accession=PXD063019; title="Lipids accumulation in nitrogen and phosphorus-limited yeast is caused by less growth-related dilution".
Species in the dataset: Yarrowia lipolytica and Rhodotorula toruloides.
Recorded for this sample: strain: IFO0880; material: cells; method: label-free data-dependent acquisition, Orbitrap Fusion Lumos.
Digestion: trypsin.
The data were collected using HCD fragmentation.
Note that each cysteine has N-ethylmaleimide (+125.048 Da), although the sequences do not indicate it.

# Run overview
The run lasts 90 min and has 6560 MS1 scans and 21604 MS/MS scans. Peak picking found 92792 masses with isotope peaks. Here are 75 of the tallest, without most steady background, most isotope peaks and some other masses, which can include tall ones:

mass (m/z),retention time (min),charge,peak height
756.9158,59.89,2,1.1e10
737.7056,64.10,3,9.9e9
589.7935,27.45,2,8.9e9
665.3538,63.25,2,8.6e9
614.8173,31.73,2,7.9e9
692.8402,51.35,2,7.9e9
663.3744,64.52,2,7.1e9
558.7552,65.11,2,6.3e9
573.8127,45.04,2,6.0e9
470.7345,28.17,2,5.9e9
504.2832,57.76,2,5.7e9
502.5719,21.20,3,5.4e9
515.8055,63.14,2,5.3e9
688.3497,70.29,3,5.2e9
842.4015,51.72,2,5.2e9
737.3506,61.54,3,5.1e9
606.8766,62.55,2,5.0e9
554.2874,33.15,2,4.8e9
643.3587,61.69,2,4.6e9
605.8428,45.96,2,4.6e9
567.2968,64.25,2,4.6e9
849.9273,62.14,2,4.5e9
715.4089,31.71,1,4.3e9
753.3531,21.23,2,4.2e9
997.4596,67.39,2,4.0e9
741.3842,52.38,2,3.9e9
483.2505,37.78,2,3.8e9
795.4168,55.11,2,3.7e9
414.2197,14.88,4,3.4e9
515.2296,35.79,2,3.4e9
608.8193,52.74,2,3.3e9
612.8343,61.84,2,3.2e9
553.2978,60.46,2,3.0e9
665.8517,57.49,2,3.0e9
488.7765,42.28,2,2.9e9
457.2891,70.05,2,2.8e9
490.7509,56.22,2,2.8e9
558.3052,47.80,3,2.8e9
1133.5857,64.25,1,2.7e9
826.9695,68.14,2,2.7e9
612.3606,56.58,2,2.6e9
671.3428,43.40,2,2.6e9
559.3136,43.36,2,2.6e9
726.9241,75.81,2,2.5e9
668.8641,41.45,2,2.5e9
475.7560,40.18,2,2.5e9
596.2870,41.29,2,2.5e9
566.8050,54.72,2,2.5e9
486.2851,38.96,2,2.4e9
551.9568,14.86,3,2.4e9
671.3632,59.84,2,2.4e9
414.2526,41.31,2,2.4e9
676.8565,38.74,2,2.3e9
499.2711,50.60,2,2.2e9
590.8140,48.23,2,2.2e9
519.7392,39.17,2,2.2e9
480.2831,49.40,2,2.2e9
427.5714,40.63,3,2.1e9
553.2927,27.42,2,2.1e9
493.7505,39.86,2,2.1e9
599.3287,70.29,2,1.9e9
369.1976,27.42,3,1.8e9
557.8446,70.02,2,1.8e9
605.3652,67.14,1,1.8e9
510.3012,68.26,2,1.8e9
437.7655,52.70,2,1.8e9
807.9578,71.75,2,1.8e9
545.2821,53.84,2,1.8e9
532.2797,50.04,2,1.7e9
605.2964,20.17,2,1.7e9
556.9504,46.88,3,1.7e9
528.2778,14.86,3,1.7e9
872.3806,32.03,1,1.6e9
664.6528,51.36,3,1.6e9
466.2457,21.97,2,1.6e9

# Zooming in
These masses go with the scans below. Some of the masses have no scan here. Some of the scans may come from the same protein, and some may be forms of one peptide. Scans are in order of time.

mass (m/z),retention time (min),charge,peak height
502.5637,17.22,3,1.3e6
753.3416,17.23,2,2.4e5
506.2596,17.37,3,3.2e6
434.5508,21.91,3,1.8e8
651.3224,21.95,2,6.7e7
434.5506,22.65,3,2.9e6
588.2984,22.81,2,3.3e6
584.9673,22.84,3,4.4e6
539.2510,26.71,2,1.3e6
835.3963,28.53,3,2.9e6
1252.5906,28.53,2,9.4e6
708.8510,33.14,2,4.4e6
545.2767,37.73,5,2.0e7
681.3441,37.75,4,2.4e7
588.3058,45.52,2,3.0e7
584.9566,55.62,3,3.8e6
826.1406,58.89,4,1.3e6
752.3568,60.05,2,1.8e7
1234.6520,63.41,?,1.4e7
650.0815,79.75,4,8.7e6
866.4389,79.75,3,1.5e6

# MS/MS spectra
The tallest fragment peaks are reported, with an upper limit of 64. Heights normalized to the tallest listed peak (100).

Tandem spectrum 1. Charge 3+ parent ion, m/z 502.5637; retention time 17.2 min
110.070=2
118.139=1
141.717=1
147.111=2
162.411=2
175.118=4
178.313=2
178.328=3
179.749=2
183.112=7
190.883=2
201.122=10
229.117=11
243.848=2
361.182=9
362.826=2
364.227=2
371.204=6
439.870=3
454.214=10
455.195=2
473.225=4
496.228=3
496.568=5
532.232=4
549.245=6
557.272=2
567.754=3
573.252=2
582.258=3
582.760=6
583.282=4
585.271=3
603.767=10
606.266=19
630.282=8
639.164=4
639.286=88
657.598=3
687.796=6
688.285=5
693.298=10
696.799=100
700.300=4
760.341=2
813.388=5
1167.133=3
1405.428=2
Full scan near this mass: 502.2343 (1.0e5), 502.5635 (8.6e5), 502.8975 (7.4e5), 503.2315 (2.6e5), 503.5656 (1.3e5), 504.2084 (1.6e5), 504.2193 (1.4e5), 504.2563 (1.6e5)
What each peak is: 175.118: y(1)+ +R, 361.182: y(3)+ +GE, 549.245: y(5)+ +GM, 606.266: y(6)+ +G, 693.298: y(7)+ +S, 603.767: y(12)++, 639.286: y(13)++ +A, 696.799: y(14)++ +D, 229.117: b(2)+ +LD, 813.388: b(8)+, 573.252: b(12)++, 630.282: y(13)-H2O++, 687.796: y(14)-H2O++, 688.285: y(14)-NH3++, 201.122: a(2)+
Suggested sequence: LDAGRGNESGGMGER (98%)

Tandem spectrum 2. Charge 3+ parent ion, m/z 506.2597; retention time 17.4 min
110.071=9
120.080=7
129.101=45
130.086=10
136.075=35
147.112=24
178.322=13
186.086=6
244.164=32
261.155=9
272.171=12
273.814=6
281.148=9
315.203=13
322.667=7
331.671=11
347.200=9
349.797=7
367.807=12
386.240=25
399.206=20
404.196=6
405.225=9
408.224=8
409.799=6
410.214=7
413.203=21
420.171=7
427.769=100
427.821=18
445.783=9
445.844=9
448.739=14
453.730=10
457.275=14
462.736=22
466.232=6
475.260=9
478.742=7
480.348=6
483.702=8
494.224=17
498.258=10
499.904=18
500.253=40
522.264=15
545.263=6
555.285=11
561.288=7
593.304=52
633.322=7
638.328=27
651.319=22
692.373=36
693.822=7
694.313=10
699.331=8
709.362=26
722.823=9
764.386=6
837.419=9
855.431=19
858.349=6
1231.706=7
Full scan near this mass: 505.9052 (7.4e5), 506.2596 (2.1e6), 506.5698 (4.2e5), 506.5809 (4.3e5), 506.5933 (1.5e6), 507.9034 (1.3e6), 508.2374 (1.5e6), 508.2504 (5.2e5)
What each peak is: 147.112: y(1)+ +K, 261.155: y(2)+ +N, 408.224: y(3)+ +F, 522.264: y(4)+ +N, 593.304: y(5)+ +A, 692.373: y(6)+ +V, 855.431: y(7)+ +Y, 478.742: y(8)++ +T, 651.319: y(11)++ +HHA, 561.288: b(5)+, 281.148: b(5)++, 331.671: b(6)++ +T, 413.203: b(7)++ +Y, 462.736: b(8)++ +V, 498.258: b(9)++ +A, 129.101: y(1)-H2O+, 130.086: y(1)-NH3+, 322.667: b(6)-H2O++, 404.196: b(7)-H2O++, 453.730: b(8)-H2O++, 500.253: precursor-H2O+++, 186.086: int AN, 110.071: imm(H), 120.080: imm(F), 136.075: imm(Y)
Suggested sequence: SKHHATYVANFNK (99%)

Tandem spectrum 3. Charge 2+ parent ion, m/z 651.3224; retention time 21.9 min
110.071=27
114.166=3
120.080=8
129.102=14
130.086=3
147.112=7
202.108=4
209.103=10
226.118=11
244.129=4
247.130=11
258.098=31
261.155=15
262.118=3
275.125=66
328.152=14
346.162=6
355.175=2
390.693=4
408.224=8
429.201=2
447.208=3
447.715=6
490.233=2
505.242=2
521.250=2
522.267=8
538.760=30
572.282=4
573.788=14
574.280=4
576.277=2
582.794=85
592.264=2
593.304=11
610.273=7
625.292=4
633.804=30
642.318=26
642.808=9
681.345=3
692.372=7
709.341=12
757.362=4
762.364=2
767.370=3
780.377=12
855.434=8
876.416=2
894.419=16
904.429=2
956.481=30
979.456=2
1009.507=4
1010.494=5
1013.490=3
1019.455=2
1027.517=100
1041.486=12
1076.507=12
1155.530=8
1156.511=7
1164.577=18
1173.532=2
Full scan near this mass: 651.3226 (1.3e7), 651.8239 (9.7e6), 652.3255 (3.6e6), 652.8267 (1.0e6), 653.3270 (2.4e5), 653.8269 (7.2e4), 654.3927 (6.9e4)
Relative to scan 2, the neutral mass is about 215.13 Da lighter. Recurring here: that scan's y(1)+, y(2)+, y(3)+, y(4)+, y(5)+, y(6)+ and y(7)+. Moved by the same mass, divided by the ion's charge: that scan's b(5)+ to 346.162 (b(3)+ here), b(8)++ to 355.175 (b(6)++ here), b(9)++ to 390.693 (b(7)++ here).
What each peak is: 147.112: y(1)+ +K, 261.155: y(2)+ +N, 408.224: y(3)+ +F, 522.267: y(4)+ +N, 593.304: y(5)+ +A, 692.372: y(6)+ +V, 855.434: y(7)+ +Y, 956.481: y(8)+ +T, 1027.517: y(9)+ +A, 1164.577: y(10)+ +H, 582.794: y(10)++, 275.125: b(2)+ +HH, 346.162: b(3)+ +A, 447.208: b(4)+ +T, 610.273: b(5)+ +Y, 709.341: b(6)+ +V, 355.175: b(6)++, 780.377: b(7)+ +A, 390.693: b(7)++, 894.419: b(8)+ +N, 447.715: b(8)++, 1041.486: b(9)+ +F, 521.250: b(9)++, 1155.530: b(10)+ +N, 129.102: y(1)-H2O+, 130.086: y(1)-NH3+, 244.129: y(2)-NH3+, 505.242: y(4)-NH3+, 576.277: y(5)-NH3+, 1009.507: y(9)-H2O+, 1010.494: y(9)-NH3+, 573.788: y(10)-H2O++, 574.280: y(10)-NH3++, 328.152: b(3)-H2O+, 429.201: b(4)-H2O+, 592.264: b(5)-H2O+, 762.364: b(7)-H2O+, 876.416: b(8)-H2O+, 247.130: a(2)+, 681.345: a(6)+, 1013.490: a(9)+, 642.318: precursor-H2O++, 642.808: precursor-NH3++, 209.103: int HA, 262.118: int NF, 110.071: imm(H), 120.080: imm(F)
Suggested sequence: HHATYVANFNK (99%)

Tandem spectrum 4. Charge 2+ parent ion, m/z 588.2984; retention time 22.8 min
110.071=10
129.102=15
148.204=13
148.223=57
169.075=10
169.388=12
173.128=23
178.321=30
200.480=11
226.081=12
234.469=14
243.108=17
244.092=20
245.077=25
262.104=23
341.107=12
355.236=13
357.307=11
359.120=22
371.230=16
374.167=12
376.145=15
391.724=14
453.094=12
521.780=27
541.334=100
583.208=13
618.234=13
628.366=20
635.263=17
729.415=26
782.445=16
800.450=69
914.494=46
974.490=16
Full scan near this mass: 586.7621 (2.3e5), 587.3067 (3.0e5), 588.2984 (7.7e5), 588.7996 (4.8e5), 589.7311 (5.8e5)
What each peak is: 262.104: y(2)+ +QD, 376.145: y(3)+ +N, 635.263: y(6)+ +STA, 371.230: b(3)+ +KLE, 541.334: b(5)+ +AV, 628.366: b(6)+ +S, 729.415: b(7)+ +T, 800.450: b(8)+ +A, 914.494: b(9)+ +N, 521.780: b(10)++ +Q, 244.092: y(2)-H2O+, 245.077: y(2)-NH3+, 359.120: y(3)-NH3+, 618.234: y(6)-NH3+, 782.445: b(8)-H2O+, 391.724: b(8)-H2O++, 243.108: int NQ, 374.167: int STAN
Suggested sequence: KLEAVSTANQD (99%)

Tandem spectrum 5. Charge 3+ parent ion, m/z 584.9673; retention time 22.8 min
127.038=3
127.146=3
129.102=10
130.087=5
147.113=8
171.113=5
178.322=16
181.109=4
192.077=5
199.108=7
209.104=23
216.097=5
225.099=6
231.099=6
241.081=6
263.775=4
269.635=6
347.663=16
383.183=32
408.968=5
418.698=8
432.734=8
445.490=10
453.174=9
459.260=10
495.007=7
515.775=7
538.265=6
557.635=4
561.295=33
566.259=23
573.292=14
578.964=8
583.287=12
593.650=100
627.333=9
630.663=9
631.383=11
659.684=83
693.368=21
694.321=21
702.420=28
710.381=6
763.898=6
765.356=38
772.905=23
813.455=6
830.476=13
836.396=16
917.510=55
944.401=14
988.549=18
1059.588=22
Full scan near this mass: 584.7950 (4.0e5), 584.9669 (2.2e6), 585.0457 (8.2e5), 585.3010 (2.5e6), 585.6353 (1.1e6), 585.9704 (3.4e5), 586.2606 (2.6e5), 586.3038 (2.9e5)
What each peak is: 147.113: y(1)+ +K, 631.383: y(5)+, 702.420: y(6)+ +A, 830.476: y(7)+ +Q, 917.510: y(8)+ +S, 459.260: y(8)++, 988.549: y(9)+ +A, 1059.588: y(10)+ +A, 772.905: y(14)++, 561.295: y(15)+++ +H, 209.104: b(2)+ +AH, 453.174: b(4)+ +ED, 566.259: b(5)+ +I, 694.321: b(6)+ +Q, 347.663: b(6)++, 765.356: b(7)+ +A, 383.183: b(7)++, 836.396: b(8)+ +A, 418.698: b(8)++, 129.102: y(1)-H2O+, 130.087: y(1)-NH3+, 813.455: y(7)-NH3+, 763.898: y(14)-H2O++, 181.109: a(2)+, 538.265: a(5)+, 578.964: precursor-H2O+++, 216.097: int SQ
Suggested sequence: AHEDIQAASQAQDIKK (99%)

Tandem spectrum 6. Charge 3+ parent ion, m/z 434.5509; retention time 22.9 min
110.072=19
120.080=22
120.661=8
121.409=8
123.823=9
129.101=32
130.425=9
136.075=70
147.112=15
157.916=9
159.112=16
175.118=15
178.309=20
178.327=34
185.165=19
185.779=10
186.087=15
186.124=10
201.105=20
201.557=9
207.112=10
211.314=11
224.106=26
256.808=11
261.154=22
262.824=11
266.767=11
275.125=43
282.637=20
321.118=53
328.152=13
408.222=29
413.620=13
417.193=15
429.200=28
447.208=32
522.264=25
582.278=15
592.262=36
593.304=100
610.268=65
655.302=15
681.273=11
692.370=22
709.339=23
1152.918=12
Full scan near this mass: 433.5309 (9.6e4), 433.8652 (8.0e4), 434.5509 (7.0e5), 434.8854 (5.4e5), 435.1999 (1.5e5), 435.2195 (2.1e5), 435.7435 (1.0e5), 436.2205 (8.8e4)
Same neutral mass as scan 3, at another charge. The peaks in common include that scan's b(5)+, b(6)+, y(1)+, y(2)+, y(3)+, y(4)+, y(5)+ and y(6)+.
What each peak is: 147.112: y(1)+ +K, 261.154: y(2)+ +N, 408.222: y(3)+ +F, 522.264: y(4)+ +N, 593.304: y(5)+ +A, 692.370: y(6)+ +V, 275.125: b(2)+ +HH, 447.208: b(4)+ +AT, 224.106: b(4)++, 610.268: b(5)+ +Y, 709.339: b(6)+ +V, 129.101: y(1)-H2O+, 328.152: b(3)-H2O+, 429.200: b(4)-H2O+, 592.262: b(5)-H2O+, 582.278: a(5)+, 186.087: int AN, 110.072: imm(H), 120.080: imm(F), 136.075: imm(Y)
Suggested sequence: HHATYVANFNK (99%)

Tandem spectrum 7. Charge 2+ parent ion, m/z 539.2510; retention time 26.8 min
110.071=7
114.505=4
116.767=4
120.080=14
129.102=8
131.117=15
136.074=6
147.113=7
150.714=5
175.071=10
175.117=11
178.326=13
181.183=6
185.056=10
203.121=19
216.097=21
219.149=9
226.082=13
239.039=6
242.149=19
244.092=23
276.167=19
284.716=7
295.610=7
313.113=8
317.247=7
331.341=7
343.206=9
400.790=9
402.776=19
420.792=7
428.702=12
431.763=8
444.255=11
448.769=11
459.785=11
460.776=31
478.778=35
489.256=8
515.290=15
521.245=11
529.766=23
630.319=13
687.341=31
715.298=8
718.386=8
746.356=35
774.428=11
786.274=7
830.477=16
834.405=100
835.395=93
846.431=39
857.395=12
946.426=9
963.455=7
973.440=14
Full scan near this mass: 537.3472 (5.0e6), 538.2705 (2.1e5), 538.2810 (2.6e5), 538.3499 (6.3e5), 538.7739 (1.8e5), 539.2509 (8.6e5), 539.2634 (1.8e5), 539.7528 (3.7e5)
What each peak is: 175.117: y(1)+ +R, 343.206: y(3)+ +PA, 444.255: y(4)+ +T, 515.290: y(5)+ +A, 630.319: y(6)+ +D, 687.341: y(7)+ +G, 834.405: y(8)+ +F, 963.455: y(9)+ +E, 244.092: b(2)+ +NE, 946.426: y(9)-NH3+, 226.082: b(2)-H2O+, 216.097: a(2)+, 120.080: imm(F)
Suggested sequence: NEFGDATPAR (99%)

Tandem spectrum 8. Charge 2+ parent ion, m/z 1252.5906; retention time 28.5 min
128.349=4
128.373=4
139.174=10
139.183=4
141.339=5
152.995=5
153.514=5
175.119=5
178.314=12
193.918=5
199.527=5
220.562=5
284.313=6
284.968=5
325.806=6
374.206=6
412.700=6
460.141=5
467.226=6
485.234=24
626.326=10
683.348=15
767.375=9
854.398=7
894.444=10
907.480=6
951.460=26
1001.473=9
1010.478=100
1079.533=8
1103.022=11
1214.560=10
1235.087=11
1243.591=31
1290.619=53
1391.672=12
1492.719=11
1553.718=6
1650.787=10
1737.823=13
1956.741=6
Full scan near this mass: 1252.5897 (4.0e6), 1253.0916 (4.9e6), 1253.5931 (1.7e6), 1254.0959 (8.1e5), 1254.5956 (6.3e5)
What each peak is: 175.119: y(1)+ +R, 626.326: y(6)+, 683.348: y(7)+ +G, 894.444: y(9)+ +PN, 951.460: y(10)+ +G, 1079.533: y(12)+ +GA, 1290.619: y(14)+ +PN, 1391.672: y(15)+ +T, 1492.719: y(16)+ +T, 1650.787: y(18)+ +GT, 1737.823: y(19)+ +S, 1010.478: y(22)++ +PGQ, 1103.022: y(24)++ +GQ, 485.234: b(5)+, 767.375: b(8)+ +PGQ, 854.398: b(9)+ +S, 1214.560: b(13)+, 1553.718: b(17)+, 1001.473: y(22)-H2O++, 467.226: b(5)-H2O+, 1243.591: precursor-H2O++
Suggested sequence: TPTGQPGQSGTTTPNGAGPNGPPAADR (99%)

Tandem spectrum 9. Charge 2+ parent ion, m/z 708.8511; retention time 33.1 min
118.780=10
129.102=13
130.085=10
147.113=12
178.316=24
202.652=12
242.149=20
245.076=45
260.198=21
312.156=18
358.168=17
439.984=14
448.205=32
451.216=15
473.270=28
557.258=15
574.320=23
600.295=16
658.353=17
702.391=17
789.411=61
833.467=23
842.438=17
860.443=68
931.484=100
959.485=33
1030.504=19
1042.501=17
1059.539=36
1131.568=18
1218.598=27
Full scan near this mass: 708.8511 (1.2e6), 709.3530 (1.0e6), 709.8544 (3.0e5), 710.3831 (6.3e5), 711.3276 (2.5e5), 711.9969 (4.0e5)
What each peak is: 147.113: y(1)+ +K, 260.198: y(2)+ +I, 574.320: y(5)+ +AQD, 702.391: y(6)+ +Q, 789.411: y(7)+ +S, 860.443: y(8)+ +A, 931.484: y(9)+ +A, 1059.539: y(10)+ +Q, 245.076: b(2)+ +ED, 358.168: b(3)+ +I, 557.258: b(5)+ +QA, 1042.501: b(10)+, 129.102: y(1)-H2O+, 130.085: y(1)-NH3+, 842.438: y(8)-H2O+, 242.149: int IQ
Suggested sequence: EDIQAASQAQDIK (99%)

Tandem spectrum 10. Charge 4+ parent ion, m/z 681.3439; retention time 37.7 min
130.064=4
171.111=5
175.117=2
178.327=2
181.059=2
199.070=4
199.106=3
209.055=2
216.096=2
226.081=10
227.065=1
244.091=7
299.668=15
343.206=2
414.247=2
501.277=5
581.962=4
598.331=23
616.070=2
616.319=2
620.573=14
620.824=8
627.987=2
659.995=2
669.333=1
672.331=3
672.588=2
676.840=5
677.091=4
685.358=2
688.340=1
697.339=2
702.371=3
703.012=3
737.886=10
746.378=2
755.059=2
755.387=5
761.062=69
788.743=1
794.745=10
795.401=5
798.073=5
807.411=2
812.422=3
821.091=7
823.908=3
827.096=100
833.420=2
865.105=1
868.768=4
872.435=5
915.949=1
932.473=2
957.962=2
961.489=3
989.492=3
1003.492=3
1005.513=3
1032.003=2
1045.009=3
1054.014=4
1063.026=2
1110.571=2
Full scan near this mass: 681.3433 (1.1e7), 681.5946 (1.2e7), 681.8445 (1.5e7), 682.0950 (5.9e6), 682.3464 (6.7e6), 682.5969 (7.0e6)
What each peak is: 175.117: y(1)+ +R, 343.206: y(3)+ +PA, 414.247: y(4)+ +A, 501.277: y(5)+ +S, 598.331: y(6)+ +P, 299.668: y(6)++, 1110.571: y(11)+, 702.371: y(13)++ +HR, 737.886: y(14)++ +A, 795.401: y(15)++ +D, 823.908: y(16)++ +G, 872.435: y(17)++ +P, 581.962: y(17)+++, 957.962: y(19)++ +GN, 761.062: y(22)+++ +PLR, 794.745: y(23)+++ +T, 827.096: y(24)+++ +P, 620.573: y(24)++++, 865.105: y(25)+++ +N, 244.091: b(2)+ +EN, 1063.026: b(20)++, 226.081: b(2)-H2O+, 227.065: b(2)-NH3+, 961.489: b(9)-H2O+, 1003.492: b(19)-H2O++, 1054.014: b(20)-H2O++, 216.096: a(2)+, 676.840: precursor-H2O++++, 677.091: precursor-NH3++++, 171.111: int PT-CO, 199.106: int PT, 620.824: y(24)++++ isotope
Suggested sequence: ENPTPLRGNPGDAHRPAGWTPSAPAR (99%)

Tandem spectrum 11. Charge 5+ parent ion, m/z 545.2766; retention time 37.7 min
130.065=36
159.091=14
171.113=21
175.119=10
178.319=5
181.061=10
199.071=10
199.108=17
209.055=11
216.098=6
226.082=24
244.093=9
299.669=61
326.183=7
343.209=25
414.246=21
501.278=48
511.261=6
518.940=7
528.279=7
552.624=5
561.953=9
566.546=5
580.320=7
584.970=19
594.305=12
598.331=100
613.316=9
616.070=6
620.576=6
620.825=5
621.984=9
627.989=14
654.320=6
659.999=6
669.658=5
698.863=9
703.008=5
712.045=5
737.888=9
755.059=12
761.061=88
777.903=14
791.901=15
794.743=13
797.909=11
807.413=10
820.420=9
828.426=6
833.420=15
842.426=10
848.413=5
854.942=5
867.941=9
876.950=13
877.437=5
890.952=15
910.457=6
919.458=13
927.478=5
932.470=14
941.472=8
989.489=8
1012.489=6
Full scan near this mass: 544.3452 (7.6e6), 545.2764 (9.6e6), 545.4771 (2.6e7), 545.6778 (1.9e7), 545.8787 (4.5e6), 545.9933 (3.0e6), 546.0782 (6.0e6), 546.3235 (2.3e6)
Same neutral mass as scan 10, at another charge and at about the same time. Shared peaks include scan 10's y(3)+, y(4)+, y(5)+, y(6)+, y(6)++, y(14)++, y(22)+++ and y(23)+++.
What each peak is: 175.119: y(1)+ +R, 343.209: y(3)+ +PA, 414.246: y(4)+ +A, 501.278: y(5)+ +S, 598.331: y(6)+ +P, 299.669: y(6)++, 737.888: y(14)++, 761.061: y(22)+++, 794.743: y(23)+++ +T, 244.093: b(2)+ +EN, 890.952: b(17)++, 594.305: b(17)+++, 919.458: b(18)++ +G, 1012.489: b(19)++ +W, 326.183: y(3)-NH3+, 580.320: y(6)-H2O+, 226.082: b(2)-H2O+, 910.457: b(18)-H2O++, 216.098: a(2)+, 171.113: int PT-CO, 199.108: int PT, 159.091: imm(W)
Suggested sequence: ENPTPLRGNPGDAHRPAGWTPSAPAR (90%)

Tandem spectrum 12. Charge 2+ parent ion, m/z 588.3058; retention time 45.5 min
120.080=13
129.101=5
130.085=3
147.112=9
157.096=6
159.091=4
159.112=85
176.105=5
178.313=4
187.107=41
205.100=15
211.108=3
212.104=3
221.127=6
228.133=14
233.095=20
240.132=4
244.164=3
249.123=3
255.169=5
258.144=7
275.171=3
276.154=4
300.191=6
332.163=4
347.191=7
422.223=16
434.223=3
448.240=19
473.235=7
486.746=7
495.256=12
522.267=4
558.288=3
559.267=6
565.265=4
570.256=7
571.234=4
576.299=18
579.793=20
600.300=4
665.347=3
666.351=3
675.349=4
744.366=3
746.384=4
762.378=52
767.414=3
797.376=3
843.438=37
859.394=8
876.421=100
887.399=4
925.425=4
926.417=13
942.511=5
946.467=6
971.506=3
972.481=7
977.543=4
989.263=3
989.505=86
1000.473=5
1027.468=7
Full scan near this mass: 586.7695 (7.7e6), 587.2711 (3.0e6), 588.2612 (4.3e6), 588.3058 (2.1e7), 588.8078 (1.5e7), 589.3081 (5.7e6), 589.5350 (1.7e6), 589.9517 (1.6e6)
What each peak is: 147.112: y(1)+ +K, 276.154: y(2)+ +E, 347.191: y(3)+ +A, 448.240: y(4)+ +T, 576.299: y(5)+ +Q, 762.378: y(6)+ +W, 876.421: y(7)+ +N, 989.505: y(8)+ +I, 495.256: y(8)++, 187.107: b(2)+ +SV, 300.191: b(3)+ +I, 129.101: y(1)-H2O+, 130.085: y(1)-NH3+, 258.144: y(2)-H2O+, 558.288: y(5)-H2O+, 559.267: y(5)-NH3+, 744.366: y(6)-H2O+, 859.394: y(7)-NH3+, 972.481: y(8)-NH3+, 486.746: y(8)-NH3++, 159.112: a(2)+, 579.793: precursor-NH3++, 228.133: int IN, 159.091: imm(W)
Suggested sequence: SVINWQTAEK (99%)

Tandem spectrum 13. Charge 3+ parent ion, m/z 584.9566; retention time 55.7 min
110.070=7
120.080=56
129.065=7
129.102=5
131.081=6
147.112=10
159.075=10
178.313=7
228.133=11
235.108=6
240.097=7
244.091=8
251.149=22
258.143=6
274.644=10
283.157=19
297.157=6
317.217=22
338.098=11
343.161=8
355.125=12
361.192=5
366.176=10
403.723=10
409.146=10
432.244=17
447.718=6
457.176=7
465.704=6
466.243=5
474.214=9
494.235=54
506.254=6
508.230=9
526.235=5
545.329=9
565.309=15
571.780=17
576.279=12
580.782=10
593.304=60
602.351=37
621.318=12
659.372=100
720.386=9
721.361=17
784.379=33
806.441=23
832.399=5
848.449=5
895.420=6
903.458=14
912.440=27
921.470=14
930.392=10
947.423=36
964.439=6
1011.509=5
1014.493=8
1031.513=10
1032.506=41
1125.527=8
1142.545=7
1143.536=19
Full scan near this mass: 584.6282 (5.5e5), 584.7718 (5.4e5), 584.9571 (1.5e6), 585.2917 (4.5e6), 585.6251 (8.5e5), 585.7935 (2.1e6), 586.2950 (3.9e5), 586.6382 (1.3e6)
What each peak is: 147.112: y(1)+ +K, 317.217: y(3)+ +GL, 432.244: y(4)+ +D, 545.329: y(5)+ +L, 602.351: y(6)+ +G, 659.372: y(7)+ +G, 806.441: y(8)+ +F, 403.723: y(8)++, 921.470: y(9)+ +D, 1032.506: y(10)+ +Q(-nh3), 580.782: y(11)++ +Q, 251.149: b(2)+ +LH, 366.176: b(3)+ +D, 494.235: b(4)+ +Q, 593.304: b(5)+ +V, 297.157: b(5)++, 721.361: b(6)+ +Q, 832.399: b(7)+ +Q(-nh3), 947.423: b(8)+ +D, 474.214: b(8)++, 129.102: y(1)-H2O+, 903.458: y(9)-H2O+, 1014.493: y(10)-H2O+, 1142.545: y(11)-H2O+, 1143.536: y(11)-NH3+, 571.780: y(11)-H2O++, 621.318: y(12)-H2O++, 576.279: b(5)-NH3+, 930.392: b(8)-NH3+, 465.704: b(8)-NH3++, 466.243: a(4)+, 565.309: a(5)+, 228.133: int QV, 240.097: int QQ(-nh3), 244.091: int DQ, 343.161: int DQV, 355.125: int QQ(-nh3)D, 110.070: imm(H), 120.080: imm(F)
Suggested sequence: LHDQVQQ(-nh3)DFGGLDGLK (85%)

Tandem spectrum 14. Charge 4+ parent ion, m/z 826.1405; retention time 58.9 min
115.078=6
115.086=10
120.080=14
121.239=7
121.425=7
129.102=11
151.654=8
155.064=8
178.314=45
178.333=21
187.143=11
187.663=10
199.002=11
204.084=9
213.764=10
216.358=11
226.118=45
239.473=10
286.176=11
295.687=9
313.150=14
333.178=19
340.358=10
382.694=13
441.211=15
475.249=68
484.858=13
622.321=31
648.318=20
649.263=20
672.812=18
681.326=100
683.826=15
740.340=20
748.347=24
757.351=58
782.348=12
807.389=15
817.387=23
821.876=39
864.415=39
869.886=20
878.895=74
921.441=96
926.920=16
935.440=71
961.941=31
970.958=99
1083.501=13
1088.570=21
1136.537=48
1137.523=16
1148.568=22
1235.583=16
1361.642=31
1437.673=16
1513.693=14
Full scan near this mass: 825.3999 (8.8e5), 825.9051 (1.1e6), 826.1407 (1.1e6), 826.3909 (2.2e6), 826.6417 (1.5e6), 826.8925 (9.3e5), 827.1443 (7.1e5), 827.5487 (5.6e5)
What each peak is: 475.249: y(5)+, 622.321: y(6)+ +F, 807.389: y(8)+ +GQ, 864.415: y(9)+ +G, 921.441: y(10)+ +G, 1136.537: y(12)+ +SQ, 1361.642: y(14)+ +PQ, 681.326: y(14)++, 1148.568: b(11)+, 648.318: b(12)++ +F, 1513.693: b(13)+ +W(diox), 757.351: b(13)++, 821.876: b(14)++ +E, 878.895: b(15)++ +N, 935.440: b(16)++ +L, 970.958: b(17)++ +A, 1083.501: b(19)++ +PQ, 129.102: y(1)-H2O+, 672.812: y(14)-NH3++, 748.347: b(13)-H2O++, 869.886: b(15)-H2O++, 926.920: b(16)-NH3++, 961.941: b(17)-H2O++, 226.118: int PQ, 313.150: int PQS, 441.211: int PQSQ, 120.080: imm(F)
Suggested sequence: FNGGGHINHTLFW(diox)ENLAPQSQGGGQFPSSGK (40%)

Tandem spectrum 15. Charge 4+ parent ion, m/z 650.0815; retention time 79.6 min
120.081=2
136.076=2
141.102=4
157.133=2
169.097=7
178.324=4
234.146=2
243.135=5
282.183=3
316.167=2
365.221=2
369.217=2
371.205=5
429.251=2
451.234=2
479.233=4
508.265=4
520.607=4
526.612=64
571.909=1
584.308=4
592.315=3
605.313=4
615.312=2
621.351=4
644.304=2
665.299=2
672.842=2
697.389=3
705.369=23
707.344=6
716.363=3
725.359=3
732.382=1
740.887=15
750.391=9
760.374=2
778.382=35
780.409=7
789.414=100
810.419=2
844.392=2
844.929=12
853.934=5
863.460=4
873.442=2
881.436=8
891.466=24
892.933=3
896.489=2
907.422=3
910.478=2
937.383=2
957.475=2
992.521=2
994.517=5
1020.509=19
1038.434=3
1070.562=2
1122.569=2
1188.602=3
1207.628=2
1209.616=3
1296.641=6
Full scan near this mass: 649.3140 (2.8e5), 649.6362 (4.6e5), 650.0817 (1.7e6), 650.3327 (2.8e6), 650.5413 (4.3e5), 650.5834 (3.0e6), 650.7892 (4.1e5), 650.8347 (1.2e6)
What each peak is: 234.146: y(2)+ +SK, 371.205: y(3)+ +H, 508.265: y(4)+ +H, 621.351: y(5)+ +L, 750.391: y(6)+ +E, 881.436: y(7)+ +M, 994.517: y(8)+ +I, 1122.569: y(9)+ +Q, 1209.616: y(10)+ +S, 605.313: y(10)++, 1296.641: y(11)+ +S, 705.369: y(12)++ +I, 740.887: y(13)++ +A, 789.414: y(14)++ +P, 526.612: y(14)+++, 853.934: y(15)++ +E, 910.478: y(16)++ +L, 429.251: b(4)+, 592.315: b(5)+ +Y, 707.344: b(6)+ +N(deam), 778.382: b(7)+ +A, 891.466: b(8)+ +L, 1020.509: b(9)+ +E, 1188.602: b(11)+ +PA, 732.382: y(6)-H2O+, 780.409: y(14)-H2O++, 844.929: y(15)-H2O++, 760.374: b(7)-H2O+, 992.521: a(9)+, 141.102: int PA-CO, 169.097: int PA, 243.135: int LE, 282.183: int PAI, 316.167: int PFA, 369.217: int PAIS, 479.233: int PFAY, 584.308: int PAISSQ, 665.299: int PFAYN(deam)A, 120.081: imm(F), 136.076: imm(Y)
Suggested sequence: LPFAYN(deam)ALEPAISSQIMELHHSK (98%)

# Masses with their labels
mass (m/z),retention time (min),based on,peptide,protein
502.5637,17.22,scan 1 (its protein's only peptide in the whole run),LDAGRGNESGGMGER,LIM binding protein (A0A0K3CAH3) (rests on one peptide)
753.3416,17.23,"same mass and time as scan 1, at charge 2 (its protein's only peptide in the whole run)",LDAGRGNESGGMGER,LIM binding protein (A0A0K3CAH3) (rests on one peptide)
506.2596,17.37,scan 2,SKHHATYVANFNK,Superoxide dismutase (A0A2T0A5F0)
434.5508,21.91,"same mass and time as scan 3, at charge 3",HHATYVANFNK,Superoxide dismutase (A0A2T0A5F0)
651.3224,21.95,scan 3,HHATYVANFNK,Superoxide dismutase (A0A2T0A5F0)
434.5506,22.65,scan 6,HHATYVANFNK,Superoxide dismutase (A0A2T0A5F0)
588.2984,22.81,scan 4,KLEAVSTANQD,Superoxide dismutase (A0A2T0A5F0)
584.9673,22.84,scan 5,AHEDIQAASQAQDIKK,Superoxide dismutase (A0A2T0A5F0)
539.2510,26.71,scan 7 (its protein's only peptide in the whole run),NEFGDATPAR,P-loop containing nucleoside triphosphate hydrolase protein (A0A2S9ZZQ6) (rests on one peptide)
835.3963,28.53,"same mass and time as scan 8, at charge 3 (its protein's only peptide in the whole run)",TPTGQPGQSGTTTPNGAGPNGPPAADR,STE/STE11 protein kinase (A0A0K3C431) (rests on one peptide)
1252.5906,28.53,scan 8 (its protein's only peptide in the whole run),TPTGQPGQSGTTTPNGAGPNGPPAADR,STE/STE11 protein kinase (A0A0K3C431) (rests on one peptide)
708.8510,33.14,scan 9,EDIQAASQAQDIK,Superoxide dismutase (A0A2T0A5F0)
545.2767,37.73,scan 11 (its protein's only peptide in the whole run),ENPTPLRGNPGDAHRPAGWTPSAPAR,Putative kinesin K39 (A0A0K3CW38) (rests on one peptide)
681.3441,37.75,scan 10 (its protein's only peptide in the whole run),ENPTPLRGNPGDAHRPAGWTPSAPAR,Putative kinesin K39 (A0A0K3CW38) (rests on one peptide)
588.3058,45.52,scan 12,SVINWQTAEK,Superoxide dismutase (A0A2T0A5F0)
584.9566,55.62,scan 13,LHDQVQQ(-nh3)DFGGLDGLK,Superoxide dismutase (A0A2T0A5F0)
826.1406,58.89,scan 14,FNGGGHINHTLFW(diox)ENLAPQSQGGGQFPSSGK (only a guess),"Superoxide dismutase (A0A2T0A5F0), if the peptide is right"
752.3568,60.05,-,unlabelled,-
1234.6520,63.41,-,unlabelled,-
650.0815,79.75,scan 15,LPFAYN(deam)ALEPAISSQIMELHHSK,Superoxide dismutase (A0A2T0A5F0)
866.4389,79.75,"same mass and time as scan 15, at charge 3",LPFAYN(deam)ALEPAISSQIMELHHSK,Superoxide dismutase (A0A2T0A5F0)

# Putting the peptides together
- Scans 2, 3, 4, 5, 6, 9, 12, 13 and 15: 8 peptides of Superoxide dismutase (AAT19DRAFT_15909, A0A2T0A5F0). These scans cover residues 22-71, 112-127, 153-163 and 198-207 of its 212 residues. Scan 14 may belong here too.